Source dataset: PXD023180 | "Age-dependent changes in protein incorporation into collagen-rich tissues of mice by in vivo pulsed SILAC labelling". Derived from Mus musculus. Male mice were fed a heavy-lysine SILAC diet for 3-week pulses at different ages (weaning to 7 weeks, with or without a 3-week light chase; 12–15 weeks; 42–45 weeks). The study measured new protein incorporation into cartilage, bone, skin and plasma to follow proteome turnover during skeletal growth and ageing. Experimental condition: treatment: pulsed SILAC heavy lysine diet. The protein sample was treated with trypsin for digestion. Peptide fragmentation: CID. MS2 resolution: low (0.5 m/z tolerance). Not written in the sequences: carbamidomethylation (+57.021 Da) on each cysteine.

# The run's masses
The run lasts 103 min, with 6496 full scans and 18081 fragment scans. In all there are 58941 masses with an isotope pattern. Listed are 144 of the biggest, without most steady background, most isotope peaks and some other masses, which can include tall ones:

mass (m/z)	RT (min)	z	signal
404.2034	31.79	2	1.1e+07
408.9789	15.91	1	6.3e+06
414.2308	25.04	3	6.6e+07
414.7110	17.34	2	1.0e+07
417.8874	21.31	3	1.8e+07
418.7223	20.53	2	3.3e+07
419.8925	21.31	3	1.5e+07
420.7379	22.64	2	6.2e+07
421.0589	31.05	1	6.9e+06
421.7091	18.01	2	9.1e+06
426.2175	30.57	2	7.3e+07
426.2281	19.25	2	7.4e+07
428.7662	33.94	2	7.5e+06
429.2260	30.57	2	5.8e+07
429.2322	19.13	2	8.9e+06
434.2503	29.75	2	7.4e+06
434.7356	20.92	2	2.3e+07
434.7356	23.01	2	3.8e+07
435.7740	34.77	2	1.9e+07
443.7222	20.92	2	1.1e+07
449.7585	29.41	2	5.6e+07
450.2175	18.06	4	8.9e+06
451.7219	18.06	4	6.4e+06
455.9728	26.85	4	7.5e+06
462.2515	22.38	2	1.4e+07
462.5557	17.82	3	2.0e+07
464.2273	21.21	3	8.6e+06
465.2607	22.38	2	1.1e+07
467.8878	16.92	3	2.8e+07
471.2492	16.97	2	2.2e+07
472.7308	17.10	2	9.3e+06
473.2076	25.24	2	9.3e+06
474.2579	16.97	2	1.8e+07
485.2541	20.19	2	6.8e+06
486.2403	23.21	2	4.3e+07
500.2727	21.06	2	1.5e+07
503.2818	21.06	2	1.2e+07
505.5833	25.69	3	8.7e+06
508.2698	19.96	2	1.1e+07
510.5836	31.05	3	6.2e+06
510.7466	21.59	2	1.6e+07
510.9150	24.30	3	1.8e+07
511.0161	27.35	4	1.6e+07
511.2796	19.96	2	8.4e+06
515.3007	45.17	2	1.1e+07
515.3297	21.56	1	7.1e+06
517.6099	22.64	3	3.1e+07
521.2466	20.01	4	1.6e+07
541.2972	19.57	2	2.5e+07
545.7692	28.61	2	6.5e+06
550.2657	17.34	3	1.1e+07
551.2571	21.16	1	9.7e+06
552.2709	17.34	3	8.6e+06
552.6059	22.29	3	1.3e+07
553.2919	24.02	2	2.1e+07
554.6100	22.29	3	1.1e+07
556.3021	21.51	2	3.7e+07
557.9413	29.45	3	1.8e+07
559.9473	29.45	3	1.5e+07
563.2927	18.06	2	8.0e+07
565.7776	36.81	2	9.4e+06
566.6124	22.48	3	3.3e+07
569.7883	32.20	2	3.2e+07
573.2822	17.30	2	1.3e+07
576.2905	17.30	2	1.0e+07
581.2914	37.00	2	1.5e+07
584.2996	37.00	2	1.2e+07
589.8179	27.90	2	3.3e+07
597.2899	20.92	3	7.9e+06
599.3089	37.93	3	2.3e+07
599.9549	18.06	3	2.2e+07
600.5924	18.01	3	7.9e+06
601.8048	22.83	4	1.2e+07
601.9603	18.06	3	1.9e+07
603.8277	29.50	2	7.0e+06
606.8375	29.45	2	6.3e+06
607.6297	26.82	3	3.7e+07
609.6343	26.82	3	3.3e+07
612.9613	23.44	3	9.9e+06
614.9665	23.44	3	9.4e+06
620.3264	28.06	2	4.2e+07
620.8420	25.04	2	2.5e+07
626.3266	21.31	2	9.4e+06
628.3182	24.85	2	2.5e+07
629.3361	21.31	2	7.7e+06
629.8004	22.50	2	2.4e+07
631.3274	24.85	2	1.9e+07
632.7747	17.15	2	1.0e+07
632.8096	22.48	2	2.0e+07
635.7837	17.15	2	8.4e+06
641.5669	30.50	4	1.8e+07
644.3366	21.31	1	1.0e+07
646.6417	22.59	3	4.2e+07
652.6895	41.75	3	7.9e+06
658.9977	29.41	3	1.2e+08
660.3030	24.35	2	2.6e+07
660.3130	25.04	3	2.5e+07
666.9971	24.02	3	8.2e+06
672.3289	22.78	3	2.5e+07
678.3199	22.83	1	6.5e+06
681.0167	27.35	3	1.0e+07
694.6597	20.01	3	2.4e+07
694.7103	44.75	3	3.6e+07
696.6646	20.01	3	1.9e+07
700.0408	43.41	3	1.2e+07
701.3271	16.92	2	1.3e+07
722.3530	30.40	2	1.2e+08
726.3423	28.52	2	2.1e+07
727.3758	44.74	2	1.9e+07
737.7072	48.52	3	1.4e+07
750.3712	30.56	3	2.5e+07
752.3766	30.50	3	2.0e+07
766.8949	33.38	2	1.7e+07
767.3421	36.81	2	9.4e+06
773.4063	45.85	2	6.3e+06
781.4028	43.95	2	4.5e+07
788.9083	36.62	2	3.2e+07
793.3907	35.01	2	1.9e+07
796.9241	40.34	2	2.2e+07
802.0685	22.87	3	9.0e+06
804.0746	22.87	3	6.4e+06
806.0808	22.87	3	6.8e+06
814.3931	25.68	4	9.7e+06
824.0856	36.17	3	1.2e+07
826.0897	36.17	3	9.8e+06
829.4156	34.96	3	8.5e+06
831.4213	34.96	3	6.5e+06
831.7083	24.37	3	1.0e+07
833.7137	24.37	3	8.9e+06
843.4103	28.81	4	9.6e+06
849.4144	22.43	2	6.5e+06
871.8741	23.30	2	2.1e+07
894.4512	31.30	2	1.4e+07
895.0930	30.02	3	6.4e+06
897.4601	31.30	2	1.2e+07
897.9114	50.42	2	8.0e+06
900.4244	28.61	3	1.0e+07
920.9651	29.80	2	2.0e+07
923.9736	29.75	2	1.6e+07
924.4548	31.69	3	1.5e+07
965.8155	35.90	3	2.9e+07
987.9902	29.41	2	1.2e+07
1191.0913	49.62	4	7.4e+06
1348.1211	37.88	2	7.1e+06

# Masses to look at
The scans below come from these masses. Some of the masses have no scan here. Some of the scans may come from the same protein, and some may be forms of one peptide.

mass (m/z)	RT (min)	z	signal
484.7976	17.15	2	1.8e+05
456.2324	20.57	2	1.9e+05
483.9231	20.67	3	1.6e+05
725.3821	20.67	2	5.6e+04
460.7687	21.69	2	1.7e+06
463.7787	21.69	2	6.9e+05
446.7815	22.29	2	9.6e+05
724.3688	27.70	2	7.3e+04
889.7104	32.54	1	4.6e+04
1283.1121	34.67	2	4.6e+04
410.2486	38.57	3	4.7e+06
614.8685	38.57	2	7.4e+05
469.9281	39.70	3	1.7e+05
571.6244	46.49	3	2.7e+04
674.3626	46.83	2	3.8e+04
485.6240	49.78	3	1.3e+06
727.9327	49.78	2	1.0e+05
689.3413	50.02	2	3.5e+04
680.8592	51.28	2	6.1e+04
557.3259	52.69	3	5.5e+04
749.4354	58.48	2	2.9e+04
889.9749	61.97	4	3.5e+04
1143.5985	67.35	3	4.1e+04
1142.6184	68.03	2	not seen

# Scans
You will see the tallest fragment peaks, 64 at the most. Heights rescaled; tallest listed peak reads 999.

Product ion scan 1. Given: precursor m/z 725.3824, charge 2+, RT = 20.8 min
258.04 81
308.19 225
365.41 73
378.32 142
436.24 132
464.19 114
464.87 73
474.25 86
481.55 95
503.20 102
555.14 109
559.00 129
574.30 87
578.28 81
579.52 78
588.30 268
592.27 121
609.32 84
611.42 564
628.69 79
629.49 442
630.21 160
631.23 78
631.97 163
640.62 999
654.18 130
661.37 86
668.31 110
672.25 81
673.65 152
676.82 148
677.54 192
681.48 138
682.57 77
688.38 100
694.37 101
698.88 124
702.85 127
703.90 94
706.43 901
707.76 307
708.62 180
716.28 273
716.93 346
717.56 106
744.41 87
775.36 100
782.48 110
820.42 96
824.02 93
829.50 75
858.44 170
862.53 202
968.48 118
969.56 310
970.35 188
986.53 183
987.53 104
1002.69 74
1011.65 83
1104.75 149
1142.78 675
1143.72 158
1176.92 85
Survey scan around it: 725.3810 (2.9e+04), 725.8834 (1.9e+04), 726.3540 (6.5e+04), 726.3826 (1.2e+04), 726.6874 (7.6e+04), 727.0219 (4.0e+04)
Candidate peptides:
1) VAHGVQNGVNQAQK | 99%
Matched peaks: 308.19 b3, 365.41 b4, 436.24 a5, 464.19 b5, 474.25 y4, 574.30 b6-H2O, 588.30 y5, 592.27 b6, 640.62 y12^2, 688.38 b7-H2O, 706.43 b7, 716.28 parent-H2O^2, 744.41 y7, 858.44 y8, 862.53 b9, 969.56 y9-NH3, 986.53 y9, 987.53 y9 13C, 1142.78 y11, 1143.72 y11 13C

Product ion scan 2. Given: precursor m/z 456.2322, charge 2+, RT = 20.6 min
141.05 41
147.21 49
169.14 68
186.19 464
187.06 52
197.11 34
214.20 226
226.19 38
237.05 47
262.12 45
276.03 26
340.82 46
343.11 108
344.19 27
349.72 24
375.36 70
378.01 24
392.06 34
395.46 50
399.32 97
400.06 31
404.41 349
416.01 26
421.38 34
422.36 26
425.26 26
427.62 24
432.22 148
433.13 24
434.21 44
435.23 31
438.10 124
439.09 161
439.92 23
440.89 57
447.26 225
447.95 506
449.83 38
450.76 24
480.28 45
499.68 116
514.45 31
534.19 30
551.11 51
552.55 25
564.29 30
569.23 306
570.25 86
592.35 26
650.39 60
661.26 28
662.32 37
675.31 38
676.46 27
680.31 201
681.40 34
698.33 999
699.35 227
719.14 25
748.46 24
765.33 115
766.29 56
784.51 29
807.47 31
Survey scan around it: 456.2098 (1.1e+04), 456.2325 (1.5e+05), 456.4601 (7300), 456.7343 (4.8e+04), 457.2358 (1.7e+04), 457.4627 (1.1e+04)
Candidate peptides:
1) NVEHGLDK | 99%
Matched peaks: 147.21 y1, 186.19 a2, 197.11 b2-NH3, 214.20 b2, 262.12 y2, 343.11 b3, 399.32 y7^2, 432.22 y4, 433.13 y4 13C, 447.26 parent-H2O^2, 480.28 b4, 569.23 y5, 570.25 y5 13C, 650.39 b6, 680.31 y6-H2O, 698.33 y6, 699.35 y6 13C, 765.33 b7, 766.29 b7 13C

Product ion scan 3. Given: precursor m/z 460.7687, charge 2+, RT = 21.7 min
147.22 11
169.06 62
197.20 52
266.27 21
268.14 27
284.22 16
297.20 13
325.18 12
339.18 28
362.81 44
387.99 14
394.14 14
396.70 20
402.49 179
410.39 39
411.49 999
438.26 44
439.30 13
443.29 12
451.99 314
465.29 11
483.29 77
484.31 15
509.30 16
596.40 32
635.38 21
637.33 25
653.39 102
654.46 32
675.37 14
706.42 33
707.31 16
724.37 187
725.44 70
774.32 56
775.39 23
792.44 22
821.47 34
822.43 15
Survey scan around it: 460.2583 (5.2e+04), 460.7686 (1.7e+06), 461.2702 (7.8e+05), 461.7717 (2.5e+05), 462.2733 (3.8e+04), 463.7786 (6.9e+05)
Candidate peptides:
1) VPAGLAQHK | 99%
Matched peaks: 169.06 a2, 197.20 b2, 268.14 b3, 284.22 y2, 325.18 b4, 362.81 y7^2, 411.49 y8^2, 438.26 b5, 439.30 b5 13C, 451.99 parent-H2O^2, 483.29 y4, 484.31 y4 13C, 509.30 b6, 596.40 y5, 635.38 y6-H2O, 637.33 b7, 653.39 y6, 654.46 y6 13C, 706.42 y7-H2O, 724.37 y7, 725.44 y7 13C, 774.32 b8, 775.39 b8 13C, 821.47 y8, 822.43 y8 13C

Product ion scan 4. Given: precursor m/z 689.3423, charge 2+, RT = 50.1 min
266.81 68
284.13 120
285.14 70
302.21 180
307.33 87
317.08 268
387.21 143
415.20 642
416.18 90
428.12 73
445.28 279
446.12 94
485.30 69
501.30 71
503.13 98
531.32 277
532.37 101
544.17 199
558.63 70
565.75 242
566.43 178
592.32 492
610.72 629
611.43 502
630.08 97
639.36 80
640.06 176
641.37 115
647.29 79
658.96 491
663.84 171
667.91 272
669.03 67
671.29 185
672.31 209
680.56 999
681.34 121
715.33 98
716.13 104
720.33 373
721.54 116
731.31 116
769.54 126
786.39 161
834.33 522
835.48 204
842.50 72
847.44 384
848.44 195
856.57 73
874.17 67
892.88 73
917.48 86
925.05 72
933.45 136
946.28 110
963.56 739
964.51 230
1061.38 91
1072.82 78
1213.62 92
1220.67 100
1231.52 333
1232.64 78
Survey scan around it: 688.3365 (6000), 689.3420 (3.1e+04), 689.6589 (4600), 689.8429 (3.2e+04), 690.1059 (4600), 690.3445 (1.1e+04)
Candidate peptides:
1) [+43.0058]-NSGIENGAFQGLK | 90%
Matched peaks: 284.13 b3-H2O, 302.21 b3, 317.08 y3, 387.21 a4, 415.20 b4, 416.18 b4 13C, 428.12 y4-NH3, 445.28 y4, 446.12 y4 13C, 544.17 b5, 592.32 y5, 610.72 y12^2, 680.56 parent-H2O^2, 715.33 b7, 720.33 y7, 786.39 b8, 834.33 y8, 835.48 y8 13C, 933.45 b9, 963.56 y9, 964.51 y9 13C, 1061.38 b10, 1213.62 b12-H2O, 1220.67 y12, 1231.52 b12, 1232.64 b12 13C

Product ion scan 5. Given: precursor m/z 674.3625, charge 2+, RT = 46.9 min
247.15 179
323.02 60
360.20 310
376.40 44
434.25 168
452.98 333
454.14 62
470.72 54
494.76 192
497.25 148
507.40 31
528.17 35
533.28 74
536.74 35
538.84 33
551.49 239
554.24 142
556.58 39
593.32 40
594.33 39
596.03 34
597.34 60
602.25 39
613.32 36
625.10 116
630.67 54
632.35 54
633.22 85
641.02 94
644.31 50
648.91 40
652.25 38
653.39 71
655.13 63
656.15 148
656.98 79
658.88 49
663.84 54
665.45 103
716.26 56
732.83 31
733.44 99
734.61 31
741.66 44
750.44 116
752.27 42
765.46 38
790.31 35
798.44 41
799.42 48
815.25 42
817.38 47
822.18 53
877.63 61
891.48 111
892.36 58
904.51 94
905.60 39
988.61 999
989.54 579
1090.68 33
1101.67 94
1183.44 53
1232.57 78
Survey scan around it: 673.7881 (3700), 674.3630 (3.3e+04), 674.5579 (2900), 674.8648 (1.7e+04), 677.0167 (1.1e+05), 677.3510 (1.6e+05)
Candidate peptides:
1) MDLPSATVVSTVK | 99%
Matched peaks: 247.15 b2, 360.20 b3, 434.25 y4, 494.76 y10^2, 533.28 y5, 551.49 y11^2, 597.34 b6-H2O, 632.35 y6, 665.45 parent-H2O^2, 716.26 b7, 733.44 y7, 734.61 y7 13C, 891.48 y9, 892.36 y9 13C, 988.61 y10, 989.54 y10 13C, 1101.67 y11

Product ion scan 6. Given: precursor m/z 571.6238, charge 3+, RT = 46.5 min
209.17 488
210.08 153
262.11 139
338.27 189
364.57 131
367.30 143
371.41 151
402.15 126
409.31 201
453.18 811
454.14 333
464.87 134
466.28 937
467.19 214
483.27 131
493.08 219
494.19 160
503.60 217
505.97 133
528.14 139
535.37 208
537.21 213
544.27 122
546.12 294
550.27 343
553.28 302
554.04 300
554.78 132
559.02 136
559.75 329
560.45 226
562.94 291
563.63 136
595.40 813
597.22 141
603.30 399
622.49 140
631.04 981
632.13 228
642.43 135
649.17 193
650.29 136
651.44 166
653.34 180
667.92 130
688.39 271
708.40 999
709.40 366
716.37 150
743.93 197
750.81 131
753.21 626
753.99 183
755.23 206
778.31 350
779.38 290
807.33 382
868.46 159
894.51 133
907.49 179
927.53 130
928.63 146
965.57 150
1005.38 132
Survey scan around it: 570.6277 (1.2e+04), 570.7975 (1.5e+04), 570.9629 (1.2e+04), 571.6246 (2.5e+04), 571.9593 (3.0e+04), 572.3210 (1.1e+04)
Candidate peptides:
1) AHEDPVEKVIEGFSR | 99%
Matched peaks: 209.17 b2, 262.11 y2, 338.27 b3, 409.31 y3, 453.18 b4, 454.14 b4 13C, 466.28 y4, 467.19 y4 13C, 503.60 b9^2, 550.27 b5, 559.75 b10^2, 595.40 y5, 631.04 y11^2, 688.39 y12^2, 708.40 y6, 709.40 y6 13C, 753.21 y13^2, 778.31 b7, 807.33 y7

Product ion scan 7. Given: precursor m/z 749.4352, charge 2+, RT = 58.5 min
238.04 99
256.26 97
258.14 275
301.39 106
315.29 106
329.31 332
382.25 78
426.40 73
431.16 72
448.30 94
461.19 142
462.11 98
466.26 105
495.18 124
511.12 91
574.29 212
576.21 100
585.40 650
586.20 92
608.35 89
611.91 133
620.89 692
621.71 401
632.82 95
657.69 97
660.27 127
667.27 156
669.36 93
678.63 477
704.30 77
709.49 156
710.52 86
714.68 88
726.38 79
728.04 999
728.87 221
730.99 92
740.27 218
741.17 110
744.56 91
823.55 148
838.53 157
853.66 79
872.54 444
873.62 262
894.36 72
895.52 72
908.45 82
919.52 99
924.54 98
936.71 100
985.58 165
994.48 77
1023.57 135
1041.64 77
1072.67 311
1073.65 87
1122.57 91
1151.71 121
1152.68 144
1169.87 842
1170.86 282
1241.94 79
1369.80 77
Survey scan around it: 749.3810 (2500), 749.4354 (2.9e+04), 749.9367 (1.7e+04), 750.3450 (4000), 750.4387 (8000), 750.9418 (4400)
Candidate peptides:
1) [+43.0058]-VDAPSLKGLINLSK | 85%
Matched peaks: 258.14 b2, 329.31 b3, 426.40 b4, 461.19 y4, 495.18 b5-H2O, 574.29 y5, 585.40 y11^2, 608.35 b6-H2O, 620.89 y12^2, 669.36 y6-H2O or y13-H2O^2, 678.63 y13^2, 740.27 parent-H2O^2, 744.56 y7, 872.54 y8, 873.62 y8 13C, 924.54 b9, 985.58 y9, 1072.67 y10, 1073.65 y10 13C, 1151.71 b11, 1152.68 y11-NH3, 1169.87 y11, 1170.86 y11 13C

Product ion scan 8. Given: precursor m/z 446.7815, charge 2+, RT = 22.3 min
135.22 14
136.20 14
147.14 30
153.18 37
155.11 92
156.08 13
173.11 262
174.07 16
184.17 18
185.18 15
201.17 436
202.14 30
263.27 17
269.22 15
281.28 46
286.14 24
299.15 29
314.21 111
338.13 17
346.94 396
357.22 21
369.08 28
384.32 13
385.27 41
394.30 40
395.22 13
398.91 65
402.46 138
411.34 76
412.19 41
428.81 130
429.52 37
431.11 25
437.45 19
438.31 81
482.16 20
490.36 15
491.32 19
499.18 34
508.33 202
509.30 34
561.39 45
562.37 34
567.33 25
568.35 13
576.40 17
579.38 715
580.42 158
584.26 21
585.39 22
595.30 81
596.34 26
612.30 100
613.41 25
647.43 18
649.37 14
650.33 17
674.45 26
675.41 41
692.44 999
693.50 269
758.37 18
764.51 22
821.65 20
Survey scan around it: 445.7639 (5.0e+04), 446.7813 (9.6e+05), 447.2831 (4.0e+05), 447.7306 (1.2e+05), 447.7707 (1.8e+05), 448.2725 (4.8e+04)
Candidate peptides:
1) VTLGQLQK[+6.0201] | 99%
Matched peaks: 153.18 y1, 173.11 a2, 201.17 b2, 281.28 y2, 286.14 a3, 314.21 b3, 346.94 y6^2, 394.30 y3, 395.22 y3 13C, 499.18 b5, 561.39 y5-H2O, 579.38 y5, 580.42 y5 13C, 595.30 b6-NH3, 596.34 b6-NH3 13C, 612.30 b6, 613.41 b6 13C, 674.45 y6-H2O, 675.41 y6-NH3, 692.44 y6, 693.50 y6 13C

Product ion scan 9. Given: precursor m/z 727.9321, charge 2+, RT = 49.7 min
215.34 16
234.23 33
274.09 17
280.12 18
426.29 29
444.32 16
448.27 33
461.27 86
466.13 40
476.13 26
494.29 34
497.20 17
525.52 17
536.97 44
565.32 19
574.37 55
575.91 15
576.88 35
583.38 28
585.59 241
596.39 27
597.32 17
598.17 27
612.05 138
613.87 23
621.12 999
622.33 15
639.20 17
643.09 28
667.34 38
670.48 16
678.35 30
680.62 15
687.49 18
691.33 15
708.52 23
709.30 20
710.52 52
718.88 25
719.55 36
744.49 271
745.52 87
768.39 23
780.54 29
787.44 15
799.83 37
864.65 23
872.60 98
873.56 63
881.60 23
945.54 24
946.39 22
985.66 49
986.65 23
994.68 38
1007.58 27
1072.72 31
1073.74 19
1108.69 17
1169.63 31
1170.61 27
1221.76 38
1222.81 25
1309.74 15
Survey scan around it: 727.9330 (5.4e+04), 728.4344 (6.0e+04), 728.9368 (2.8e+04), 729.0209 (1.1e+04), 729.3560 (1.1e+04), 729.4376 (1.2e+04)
Relative to scan 7, the neutral mass is about 43.01 Da lighter. The peaks in common include scan 7's y5, y7, y8, y9, y10, y11^2, y12^2 and y13^2. Shifted by that mass: scan 7's b9 to 881.60, b11 to 1108.69.
Candidate peptides:
1) VDAPSLKGLINLSK | 99%
Matched peaks: 234.23 y2, 461.27 y4, 536.97 y10^2, 565.32 b6-H2O, 574.37 y5, 583.38 b6, 585.59 y11^2, 612.05 y12-H2O^2, 621.12 y12^2, 678.35 y13^2, 687.49 y6, 744.49 y7, 745.52 y7 13C, 768.39 b8, 864.65 b9-NH3, 872.60 y8, 873.56 y8 13C, 881.60 b9, 985.66 y9, 986.65 y9 13C, 994.68 b10, 1072.72 y10, 1073.74 y10 13C, 1108.69 b11, 1221.76 b12

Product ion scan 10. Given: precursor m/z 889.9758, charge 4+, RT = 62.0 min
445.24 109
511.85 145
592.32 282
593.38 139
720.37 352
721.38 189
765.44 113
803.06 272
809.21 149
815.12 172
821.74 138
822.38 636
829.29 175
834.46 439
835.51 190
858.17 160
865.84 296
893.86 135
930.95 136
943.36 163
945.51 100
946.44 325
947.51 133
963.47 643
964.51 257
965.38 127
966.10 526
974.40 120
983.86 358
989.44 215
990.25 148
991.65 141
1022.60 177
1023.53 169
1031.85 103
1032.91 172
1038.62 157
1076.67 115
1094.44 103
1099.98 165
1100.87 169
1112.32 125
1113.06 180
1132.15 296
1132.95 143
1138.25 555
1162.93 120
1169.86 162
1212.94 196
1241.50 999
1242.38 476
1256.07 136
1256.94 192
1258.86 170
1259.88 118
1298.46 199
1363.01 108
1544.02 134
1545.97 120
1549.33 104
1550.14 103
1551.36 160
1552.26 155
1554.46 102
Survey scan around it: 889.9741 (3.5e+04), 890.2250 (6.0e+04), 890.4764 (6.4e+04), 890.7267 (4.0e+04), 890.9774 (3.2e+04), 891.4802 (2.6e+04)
Against scan 4, the neutral mass is about 2179.20 Da heavier. Recurring here: scan 4's y4, y5, y7, y8 and y9.
Candidate peptides:
1) KSDFNGLNNVLVIELGGNPLKNSGIENGAFQGLK | 99%
Matched peaks: 445.24 y4, 592.32 y5, 593.38 y5 13C, 720.37 y7, 721.38 y7 13C, 834.46 y8, 835.51 y8 13C, 893.86 y17^2, 945.51 y9-H2O, 946.44 b27^3 or y9-NH3, 963.47 y9, 964.51 y9 13C, 989.44 y29^3 or b29^3, 991.65 b19^2, 1112.32 b21^2, 1212.94 b23^2, 1241.50 b24^2

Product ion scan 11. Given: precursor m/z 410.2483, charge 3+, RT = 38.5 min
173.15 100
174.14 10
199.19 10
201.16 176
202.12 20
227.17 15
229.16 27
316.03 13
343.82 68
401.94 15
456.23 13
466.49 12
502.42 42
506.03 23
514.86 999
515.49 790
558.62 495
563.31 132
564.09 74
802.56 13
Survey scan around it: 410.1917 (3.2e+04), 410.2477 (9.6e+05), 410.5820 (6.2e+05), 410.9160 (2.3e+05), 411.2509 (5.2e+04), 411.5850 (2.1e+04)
Candidate peptides:
1) ISPEAFKPLVK | 99%
Matched peaks: 173.15 a2, 201.16 b2, 343.82 y9^3, 506.03 y9-H2O^2, 514.86 y9^2, 558.62 y10^2, 802.56 y7

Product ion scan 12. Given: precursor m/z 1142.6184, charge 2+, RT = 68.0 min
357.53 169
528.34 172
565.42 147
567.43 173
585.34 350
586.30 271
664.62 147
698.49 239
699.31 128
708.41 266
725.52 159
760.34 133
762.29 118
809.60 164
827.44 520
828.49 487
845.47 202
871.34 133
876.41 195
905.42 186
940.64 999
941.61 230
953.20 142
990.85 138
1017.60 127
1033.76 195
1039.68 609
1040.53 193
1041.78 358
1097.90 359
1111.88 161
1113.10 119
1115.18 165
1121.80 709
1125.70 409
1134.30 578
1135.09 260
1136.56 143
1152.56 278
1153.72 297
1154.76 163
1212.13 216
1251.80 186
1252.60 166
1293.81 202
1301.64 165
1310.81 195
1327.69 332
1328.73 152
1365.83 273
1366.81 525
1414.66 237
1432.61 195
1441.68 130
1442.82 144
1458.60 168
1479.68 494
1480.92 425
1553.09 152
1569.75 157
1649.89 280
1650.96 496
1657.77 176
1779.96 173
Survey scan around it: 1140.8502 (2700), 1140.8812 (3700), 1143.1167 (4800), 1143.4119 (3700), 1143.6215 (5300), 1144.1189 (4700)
Candidate peptides:
1) [+43.0058]-KSDFNGLNNVLVIELGGNPLK | 85%
Matched peaks: 528.34 y5, 567.43 y6-H2O, 585.34 y6, 698.49 y7, 699.31 y7 13C, 827.44 y8, 940.64 y9, 941.61 y9 13C, 1039.68 y10, 1040.53 y10 13C, 1152.56 y11, 1251.80 y12, 1252.60 y12 13C, 1327.69 b12-NH3, 1328.73 b12-NH3 13C, 1365.83 y13, 1479.68 y14, 1569.75 b14-NH3, 1649.89 y16

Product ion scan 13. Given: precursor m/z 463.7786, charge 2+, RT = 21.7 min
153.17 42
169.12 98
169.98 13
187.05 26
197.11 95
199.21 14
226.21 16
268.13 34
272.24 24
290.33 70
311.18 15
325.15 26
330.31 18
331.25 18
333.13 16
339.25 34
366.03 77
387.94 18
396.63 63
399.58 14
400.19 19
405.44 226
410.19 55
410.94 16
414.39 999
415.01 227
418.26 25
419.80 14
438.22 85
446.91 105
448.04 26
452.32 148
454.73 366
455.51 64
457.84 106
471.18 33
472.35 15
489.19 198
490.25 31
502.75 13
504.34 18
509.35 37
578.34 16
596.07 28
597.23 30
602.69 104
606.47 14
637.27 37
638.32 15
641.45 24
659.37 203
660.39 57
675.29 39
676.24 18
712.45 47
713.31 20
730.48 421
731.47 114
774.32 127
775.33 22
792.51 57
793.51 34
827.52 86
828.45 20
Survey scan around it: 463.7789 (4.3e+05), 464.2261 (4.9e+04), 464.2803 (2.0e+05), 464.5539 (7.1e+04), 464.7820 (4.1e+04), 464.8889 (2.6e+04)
Compared with scan 3, this peptide measures about 6.02 Da heavier. Recurring here: scan 3's b2, b3, b4, b5, b6, b7 and b8. Shifted by that mass: scan 3's y2 to 290.33, y4 to 489.19, y6 to 659.37, y7 to 730.48, y8 to 827.52.
Candidate peptides:
1) VPAGLAQHK[+6.0201] | 99%
Matched peaks: 153.17 y1, 169.12 a2, 197.11 b2, 268.13 b3, 272.24 y2-H2O, 290.33 y2, 325.15 b4, 414.39 y8^2, 418.26 y3, 438.22 b5, 454.73 parent-H2O^2, 489.19 y4, 490.25 y4 13C, 509.35 b6, 637.27 b7, 638.32 b7 13C, 659.37 y6, 660.39 y6 13C, 712.45 y7-H2O, 730.48 y7, 731.47 y7 13C, 774.32 b8, 775.33 b8 13C, 827.52 y8, 828.45 y8 13C

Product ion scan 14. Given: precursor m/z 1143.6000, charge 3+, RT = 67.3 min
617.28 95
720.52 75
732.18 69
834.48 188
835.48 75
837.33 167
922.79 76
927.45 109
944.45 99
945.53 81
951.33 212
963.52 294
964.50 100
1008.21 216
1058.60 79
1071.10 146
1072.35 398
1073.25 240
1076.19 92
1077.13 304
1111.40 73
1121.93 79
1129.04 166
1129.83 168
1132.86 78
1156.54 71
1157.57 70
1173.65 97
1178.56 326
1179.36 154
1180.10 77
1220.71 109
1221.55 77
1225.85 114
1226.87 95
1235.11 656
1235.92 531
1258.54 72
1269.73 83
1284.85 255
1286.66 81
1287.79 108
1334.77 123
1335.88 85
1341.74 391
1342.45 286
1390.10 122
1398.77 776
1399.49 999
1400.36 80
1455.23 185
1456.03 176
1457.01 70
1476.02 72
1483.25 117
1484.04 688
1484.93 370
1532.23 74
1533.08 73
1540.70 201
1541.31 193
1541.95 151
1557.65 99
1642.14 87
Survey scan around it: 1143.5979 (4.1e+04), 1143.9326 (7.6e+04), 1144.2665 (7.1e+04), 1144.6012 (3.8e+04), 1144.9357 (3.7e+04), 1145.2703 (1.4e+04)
Against scan 10, the neutral mass is about 128.10 Da lighter. Shared peaks include scan 10's y7, y8 and y9. Moved by the same mass, divided by the ion's charge: scan 10's b19^2 to 927.45 (b18^2 here).
Candidate peptides:
1) SDFNGLNNVLVIELGGNPLKNSGIENGAFQGLK | 99%
Matched peaks: 617.28 b6-NH3, 720.52 y7, 732.18 y14^2, 834.48 y8, 835.48 y8 13C, 837.33 y16^2, 922.79 y18^2, 927.45 b18^2, 944.45 b9-NH3, 951.33 y19^2, 963.52 y9, 964.50 y9 13C, 1058.60 y10-H2O, 1072.35 y21^2, 1129.04 y22^2, 1156.54 b11-NH3, 1173.65 b11, 1178.56 y23^2, 1220.71 y12, 1221.55 y12 13C, 1235.11 y24^2, 1269.73 b12-NH3, 1286.66 b12, 1334.77 y13, 1335.88 y13 13C, 1455.23 y28^2, 1483.25 y29^2, 1540.70 y30^2, 1642.14 b32^2

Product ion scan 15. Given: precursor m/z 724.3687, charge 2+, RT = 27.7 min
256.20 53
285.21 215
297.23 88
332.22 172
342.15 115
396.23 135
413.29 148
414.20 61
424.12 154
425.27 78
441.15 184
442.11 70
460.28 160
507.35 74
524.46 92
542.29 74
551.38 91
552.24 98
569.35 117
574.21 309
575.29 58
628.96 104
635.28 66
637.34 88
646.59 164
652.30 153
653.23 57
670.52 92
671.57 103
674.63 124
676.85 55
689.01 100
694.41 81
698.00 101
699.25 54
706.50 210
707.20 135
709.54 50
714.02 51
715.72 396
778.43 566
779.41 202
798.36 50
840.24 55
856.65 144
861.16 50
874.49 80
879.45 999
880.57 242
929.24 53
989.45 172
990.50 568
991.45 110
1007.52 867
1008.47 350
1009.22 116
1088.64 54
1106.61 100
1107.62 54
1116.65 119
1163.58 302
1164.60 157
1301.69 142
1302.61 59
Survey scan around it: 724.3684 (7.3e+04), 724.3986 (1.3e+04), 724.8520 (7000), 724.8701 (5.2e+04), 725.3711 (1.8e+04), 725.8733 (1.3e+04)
Candidate peptides:
1) VGQGVQTGFNQGQK | 99%
Matched peaks: 285.21 b3, 332.22 y3, 342.15 b4, 413.29 a5, 424.12 b5-NH3, 441.15 b5, 442.11 b5 13C, 460.28 y4, 551.38 b6-H2O, 552.24 b6-NH3, 569.35 b6, 574.21 y5, 575.29 y5 13C, 646.59 y12^2, 652.30 b7-H2O, 653.23 b7-H2O 13C, 670.52 b7, 715.72 parent-H2O^2, 778.43 y7, 779.41 y7 13C, 874.49 b9, 879.45 y8, 880.57 y8 13C, 989.45 y9-H2O, 990.50 y9-NH3, 991.45 y9-NH3 13C, 1007.52 y9, 1008.47 y9 13C, 1106.61 y10, 1107.62 y10 13C, 1116.65 b11, 1163.58 y11, 1164.60 y11 13C, 1301.69 b13, 1302.61 b13 13C

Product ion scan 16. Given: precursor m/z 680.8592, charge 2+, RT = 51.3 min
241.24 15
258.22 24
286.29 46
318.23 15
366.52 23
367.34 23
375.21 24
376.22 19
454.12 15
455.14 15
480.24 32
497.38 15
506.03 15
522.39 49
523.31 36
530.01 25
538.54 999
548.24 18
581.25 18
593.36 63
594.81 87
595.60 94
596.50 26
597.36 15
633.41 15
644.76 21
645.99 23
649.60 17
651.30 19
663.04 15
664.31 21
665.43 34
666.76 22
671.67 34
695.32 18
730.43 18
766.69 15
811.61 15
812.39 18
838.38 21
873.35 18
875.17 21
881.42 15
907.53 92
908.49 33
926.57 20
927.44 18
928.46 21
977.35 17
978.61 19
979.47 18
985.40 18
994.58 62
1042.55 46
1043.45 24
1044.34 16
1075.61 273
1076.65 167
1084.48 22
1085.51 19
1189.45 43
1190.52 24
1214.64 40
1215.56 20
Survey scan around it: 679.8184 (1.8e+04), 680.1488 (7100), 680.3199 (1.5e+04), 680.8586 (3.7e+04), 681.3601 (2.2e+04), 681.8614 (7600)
Candidate peptides:
1) DGLPAGQELLGYK | 99%
Matched peaks: 258.22 a3, 286.29 b3, 480.24 y4, 538.54 y10^2, 593.36 y5, 594.81 y11^2, 881.42 b9, 907.53 y8, 908.49 y8 13C, 994.58 b10, 1075.61 y10, 1076.65 y10 13C, 1214.64 b12, 1215.56 b12 13C

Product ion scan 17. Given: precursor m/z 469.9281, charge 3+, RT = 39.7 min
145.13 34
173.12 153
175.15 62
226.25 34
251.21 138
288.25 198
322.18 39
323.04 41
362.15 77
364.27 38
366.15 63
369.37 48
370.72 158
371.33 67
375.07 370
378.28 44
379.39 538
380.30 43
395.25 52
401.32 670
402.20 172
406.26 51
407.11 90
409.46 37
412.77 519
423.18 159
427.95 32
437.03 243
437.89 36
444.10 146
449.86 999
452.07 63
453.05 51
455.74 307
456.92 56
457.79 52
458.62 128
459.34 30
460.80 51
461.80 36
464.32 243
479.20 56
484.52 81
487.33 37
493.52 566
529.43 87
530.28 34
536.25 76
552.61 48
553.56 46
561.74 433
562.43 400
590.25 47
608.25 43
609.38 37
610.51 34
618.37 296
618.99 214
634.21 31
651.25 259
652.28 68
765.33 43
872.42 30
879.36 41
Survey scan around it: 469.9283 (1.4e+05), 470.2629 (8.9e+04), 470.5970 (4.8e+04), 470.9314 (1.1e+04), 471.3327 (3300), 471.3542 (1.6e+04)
Candidate peptides:
1) [+43.0058]-ELHLDNNKLLR | 90%
Matched peaks: 145.13 a1, 173.12 b1, 175.15 y1, 288.25 y2, 370.72 y6-NH3^2 or y6-H2O^2, 375.07 y9^3, 379.39 y6^2, 395.25 a3, 401.32 y3, 402.20 y3 13C, 412.77 y10^3, 423.18 b3, 437.03 y7^2, 464.32 parent-H2O^3, 484.52 y8-H2O^2, 493.52 y8^2, 529.43 y4, 530.28 y4 13C, 536.25 b4, 561.74 y9^2, 618.37 y10^2, 651.25 b5, 652.28 b5 13C, 765.33 b6, 879.36 b7

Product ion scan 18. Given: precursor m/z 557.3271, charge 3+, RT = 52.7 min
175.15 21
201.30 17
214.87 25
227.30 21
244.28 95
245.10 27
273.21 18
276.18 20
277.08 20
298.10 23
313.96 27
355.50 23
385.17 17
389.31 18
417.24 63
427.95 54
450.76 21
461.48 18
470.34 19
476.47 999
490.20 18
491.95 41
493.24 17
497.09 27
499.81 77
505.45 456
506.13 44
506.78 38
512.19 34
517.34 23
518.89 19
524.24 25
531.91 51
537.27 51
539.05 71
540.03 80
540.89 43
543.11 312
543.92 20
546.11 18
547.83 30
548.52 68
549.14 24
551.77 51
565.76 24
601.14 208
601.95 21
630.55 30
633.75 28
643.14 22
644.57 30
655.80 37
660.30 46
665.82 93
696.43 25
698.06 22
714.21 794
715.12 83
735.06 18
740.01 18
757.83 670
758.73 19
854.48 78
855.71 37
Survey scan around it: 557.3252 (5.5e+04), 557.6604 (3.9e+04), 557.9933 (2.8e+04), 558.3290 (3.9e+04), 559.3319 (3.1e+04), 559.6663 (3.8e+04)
Candidate peptides:
1) [+43.0058]-ISPEAFKPLVKLER | 85%
Matched peaks: 175.15 y1, 244.28 b2, 417.24 y3, 427.95 y7^2, 476.47 y12^3, 491.95 y8^2, 601.14 y10^2, 665.82 y11^2, 714.21 y12^2, 757.83 y13^2, 854.48 y7

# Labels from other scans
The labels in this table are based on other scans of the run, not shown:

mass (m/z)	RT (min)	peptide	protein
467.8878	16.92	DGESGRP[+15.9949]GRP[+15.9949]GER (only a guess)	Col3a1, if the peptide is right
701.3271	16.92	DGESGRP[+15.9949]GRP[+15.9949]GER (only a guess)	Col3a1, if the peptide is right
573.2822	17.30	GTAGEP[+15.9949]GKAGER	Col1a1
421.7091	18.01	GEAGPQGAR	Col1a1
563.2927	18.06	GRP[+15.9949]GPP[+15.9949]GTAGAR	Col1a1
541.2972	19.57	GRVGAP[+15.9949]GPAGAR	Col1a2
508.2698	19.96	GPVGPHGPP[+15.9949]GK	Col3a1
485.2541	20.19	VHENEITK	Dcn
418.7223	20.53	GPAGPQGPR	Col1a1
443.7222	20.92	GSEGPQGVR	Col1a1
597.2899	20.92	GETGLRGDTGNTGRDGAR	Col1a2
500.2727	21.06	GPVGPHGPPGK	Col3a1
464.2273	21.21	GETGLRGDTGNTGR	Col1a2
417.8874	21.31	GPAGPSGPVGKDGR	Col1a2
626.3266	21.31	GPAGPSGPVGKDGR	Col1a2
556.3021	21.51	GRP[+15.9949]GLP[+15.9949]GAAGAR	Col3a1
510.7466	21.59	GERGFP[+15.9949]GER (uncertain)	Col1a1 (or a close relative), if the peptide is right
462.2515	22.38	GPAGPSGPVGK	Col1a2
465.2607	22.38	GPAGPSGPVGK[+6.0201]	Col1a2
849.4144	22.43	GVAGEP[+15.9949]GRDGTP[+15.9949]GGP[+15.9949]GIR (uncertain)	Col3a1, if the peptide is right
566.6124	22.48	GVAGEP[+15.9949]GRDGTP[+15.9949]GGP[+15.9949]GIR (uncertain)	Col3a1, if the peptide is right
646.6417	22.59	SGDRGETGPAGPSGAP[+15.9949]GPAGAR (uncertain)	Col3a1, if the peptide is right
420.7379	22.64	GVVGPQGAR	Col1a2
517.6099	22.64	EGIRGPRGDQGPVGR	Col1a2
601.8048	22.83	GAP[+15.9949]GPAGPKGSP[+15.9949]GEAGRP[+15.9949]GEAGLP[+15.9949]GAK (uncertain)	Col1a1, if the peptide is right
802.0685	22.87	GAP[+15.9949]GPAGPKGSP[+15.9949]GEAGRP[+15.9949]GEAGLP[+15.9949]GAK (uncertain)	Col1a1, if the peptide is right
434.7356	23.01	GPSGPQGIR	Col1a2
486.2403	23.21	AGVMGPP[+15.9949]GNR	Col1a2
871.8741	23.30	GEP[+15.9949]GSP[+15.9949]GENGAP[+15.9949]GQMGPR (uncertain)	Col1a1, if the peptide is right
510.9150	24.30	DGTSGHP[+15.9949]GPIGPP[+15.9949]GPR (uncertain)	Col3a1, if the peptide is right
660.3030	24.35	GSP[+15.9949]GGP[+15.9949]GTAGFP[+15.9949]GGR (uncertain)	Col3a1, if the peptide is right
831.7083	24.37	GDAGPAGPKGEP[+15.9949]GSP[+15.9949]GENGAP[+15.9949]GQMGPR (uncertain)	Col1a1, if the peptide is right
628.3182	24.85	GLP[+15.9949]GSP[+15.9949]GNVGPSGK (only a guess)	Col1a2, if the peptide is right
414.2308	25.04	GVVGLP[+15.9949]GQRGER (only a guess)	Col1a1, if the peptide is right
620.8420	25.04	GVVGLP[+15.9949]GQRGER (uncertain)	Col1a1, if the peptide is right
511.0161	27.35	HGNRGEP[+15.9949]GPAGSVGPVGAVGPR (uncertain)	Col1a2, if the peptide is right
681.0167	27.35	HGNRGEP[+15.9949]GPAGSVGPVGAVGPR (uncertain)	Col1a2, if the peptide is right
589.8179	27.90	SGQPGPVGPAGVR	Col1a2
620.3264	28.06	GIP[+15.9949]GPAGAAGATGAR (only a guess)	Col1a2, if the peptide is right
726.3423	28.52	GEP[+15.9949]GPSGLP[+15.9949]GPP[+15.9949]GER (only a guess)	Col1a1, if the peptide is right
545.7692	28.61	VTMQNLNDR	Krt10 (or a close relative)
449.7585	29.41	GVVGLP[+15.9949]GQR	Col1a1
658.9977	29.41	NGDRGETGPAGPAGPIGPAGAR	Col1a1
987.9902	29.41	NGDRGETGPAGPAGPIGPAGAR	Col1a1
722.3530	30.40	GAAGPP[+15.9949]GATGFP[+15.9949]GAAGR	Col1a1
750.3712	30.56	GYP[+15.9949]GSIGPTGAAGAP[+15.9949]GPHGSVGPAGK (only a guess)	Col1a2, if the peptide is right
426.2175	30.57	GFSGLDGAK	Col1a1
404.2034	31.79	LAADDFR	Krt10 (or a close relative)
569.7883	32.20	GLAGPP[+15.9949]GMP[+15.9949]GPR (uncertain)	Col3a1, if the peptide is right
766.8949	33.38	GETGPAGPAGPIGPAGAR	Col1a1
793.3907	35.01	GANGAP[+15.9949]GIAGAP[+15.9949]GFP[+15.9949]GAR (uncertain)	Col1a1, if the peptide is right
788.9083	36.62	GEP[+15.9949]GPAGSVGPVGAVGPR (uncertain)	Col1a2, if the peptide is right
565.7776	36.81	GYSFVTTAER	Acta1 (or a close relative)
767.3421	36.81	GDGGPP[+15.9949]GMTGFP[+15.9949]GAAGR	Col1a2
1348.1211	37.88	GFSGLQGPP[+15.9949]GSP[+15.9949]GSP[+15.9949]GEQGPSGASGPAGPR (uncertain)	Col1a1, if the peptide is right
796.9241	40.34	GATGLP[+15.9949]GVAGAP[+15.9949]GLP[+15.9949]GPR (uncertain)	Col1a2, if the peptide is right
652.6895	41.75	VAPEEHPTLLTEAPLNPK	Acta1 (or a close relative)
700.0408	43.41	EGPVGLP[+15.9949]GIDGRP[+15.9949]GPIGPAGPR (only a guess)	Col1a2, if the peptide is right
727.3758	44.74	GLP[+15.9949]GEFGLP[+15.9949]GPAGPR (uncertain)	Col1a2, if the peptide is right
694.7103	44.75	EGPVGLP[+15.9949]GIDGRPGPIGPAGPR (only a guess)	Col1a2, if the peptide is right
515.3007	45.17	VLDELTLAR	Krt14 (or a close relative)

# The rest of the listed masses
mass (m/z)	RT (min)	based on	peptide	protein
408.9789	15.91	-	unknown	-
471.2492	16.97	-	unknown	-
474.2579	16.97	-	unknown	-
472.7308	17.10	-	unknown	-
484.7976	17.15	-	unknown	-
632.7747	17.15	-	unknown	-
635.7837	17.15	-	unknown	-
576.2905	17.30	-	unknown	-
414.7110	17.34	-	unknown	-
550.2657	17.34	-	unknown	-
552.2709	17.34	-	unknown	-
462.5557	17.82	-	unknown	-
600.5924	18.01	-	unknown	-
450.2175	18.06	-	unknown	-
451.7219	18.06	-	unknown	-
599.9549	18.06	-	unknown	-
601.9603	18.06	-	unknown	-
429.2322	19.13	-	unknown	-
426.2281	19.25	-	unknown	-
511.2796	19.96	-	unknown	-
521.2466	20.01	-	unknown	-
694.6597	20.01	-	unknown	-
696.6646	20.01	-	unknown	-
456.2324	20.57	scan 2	NVEHGLDK	Sbsn
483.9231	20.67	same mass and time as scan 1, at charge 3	VAHGVQNGVNQAQK	Sbsn
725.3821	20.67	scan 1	VAHGVQNGVNQAQK	Sbsn
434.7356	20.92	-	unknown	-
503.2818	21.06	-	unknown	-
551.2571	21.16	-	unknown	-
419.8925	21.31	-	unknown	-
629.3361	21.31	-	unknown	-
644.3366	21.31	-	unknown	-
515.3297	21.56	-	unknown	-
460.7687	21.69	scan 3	VPAGLAQHK	Dcn
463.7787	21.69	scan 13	VPAGLAQHK[+6.0201]	Dcn
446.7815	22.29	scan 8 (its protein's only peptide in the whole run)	VTLGQLQK[+6.0201]	Ecel1 (rests on one peptide)
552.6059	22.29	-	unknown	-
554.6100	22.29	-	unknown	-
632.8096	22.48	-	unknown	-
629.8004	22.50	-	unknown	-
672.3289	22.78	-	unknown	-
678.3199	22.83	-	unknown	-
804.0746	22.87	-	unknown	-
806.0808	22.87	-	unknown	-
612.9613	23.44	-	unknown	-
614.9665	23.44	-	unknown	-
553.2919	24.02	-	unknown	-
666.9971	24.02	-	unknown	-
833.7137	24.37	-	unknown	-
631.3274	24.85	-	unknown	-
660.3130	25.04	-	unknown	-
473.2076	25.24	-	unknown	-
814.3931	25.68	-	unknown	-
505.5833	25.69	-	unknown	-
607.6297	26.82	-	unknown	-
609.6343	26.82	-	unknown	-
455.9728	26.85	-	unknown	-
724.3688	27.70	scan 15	VGQGVQTGFNQGQK	Sbsn
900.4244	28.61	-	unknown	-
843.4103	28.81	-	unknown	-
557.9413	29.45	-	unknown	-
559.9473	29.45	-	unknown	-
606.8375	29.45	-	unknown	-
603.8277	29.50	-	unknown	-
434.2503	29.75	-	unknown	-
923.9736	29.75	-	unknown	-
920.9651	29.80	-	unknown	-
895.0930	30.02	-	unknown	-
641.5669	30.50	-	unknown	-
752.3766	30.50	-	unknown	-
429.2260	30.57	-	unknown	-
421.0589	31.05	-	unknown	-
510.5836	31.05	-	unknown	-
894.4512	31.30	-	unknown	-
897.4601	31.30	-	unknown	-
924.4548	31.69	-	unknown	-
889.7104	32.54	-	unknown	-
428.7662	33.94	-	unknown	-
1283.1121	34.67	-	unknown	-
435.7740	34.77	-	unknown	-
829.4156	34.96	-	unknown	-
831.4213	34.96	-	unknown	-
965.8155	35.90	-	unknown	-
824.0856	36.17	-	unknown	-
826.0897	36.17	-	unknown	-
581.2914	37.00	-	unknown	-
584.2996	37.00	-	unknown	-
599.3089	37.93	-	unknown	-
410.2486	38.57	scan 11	ISPEAFKPLVK	Dcn
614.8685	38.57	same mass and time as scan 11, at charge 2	ISPEAFKPLVK	Dcn
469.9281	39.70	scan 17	[+43.0058]-ELHLDNNKLLR	Dcn
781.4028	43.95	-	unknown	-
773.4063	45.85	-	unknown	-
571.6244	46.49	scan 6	AHEDPVEKVIEGFSR	Sbsn
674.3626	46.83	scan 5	MDLPSATVVSTVK	Krt80 (or a close relative)
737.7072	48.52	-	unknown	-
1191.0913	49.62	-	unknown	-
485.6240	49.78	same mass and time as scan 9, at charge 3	VDAPSLKGLINLSK	Dcn
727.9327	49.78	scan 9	VDAPSLKGLINLSK	Dcn
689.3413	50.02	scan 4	[+43.0058]-NSGIENGAFQGLK	Dcn
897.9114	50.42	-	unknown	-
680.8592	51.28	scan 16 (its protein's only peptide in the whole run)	DGLPAGQELLGYK	Dsc1 (rests on one peptide)
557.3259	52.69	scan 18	[+43.0058]-ISPEAFKPLVKLER	Dcn
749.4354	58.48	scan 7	[+43.0058]-VDAPSLKGLINLSK	Dcn
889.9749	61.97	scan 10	KSDFNGLNNVLVIELGGNPLKNSGIENGAFQGLK	Dcn
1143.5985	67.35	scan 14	SDFNGLNNVLVIELGGNPLKNSGIENGAFQGLK	Dcn
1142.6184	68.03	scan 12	[+43.0058]-KSDFNGLNNVLVIELGGNPLK	Dcn

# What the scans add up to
- Scans 1, 2, 6 and 15: 4 peptides of Suprabasin (Sbsn, Q8CIT9). These scans cover residues 24-38, 82-89, 493-506 and 565-578 of its 700 residues.
- Scans 3, 4, 7, 9, 10, 11, 12, 13, 14, 17 and 18: 9 peptides of Decorin (Dcn, P28654). These scans cover residues 115-128, 162-195, 231-244 and 268-287 of its 354 residues.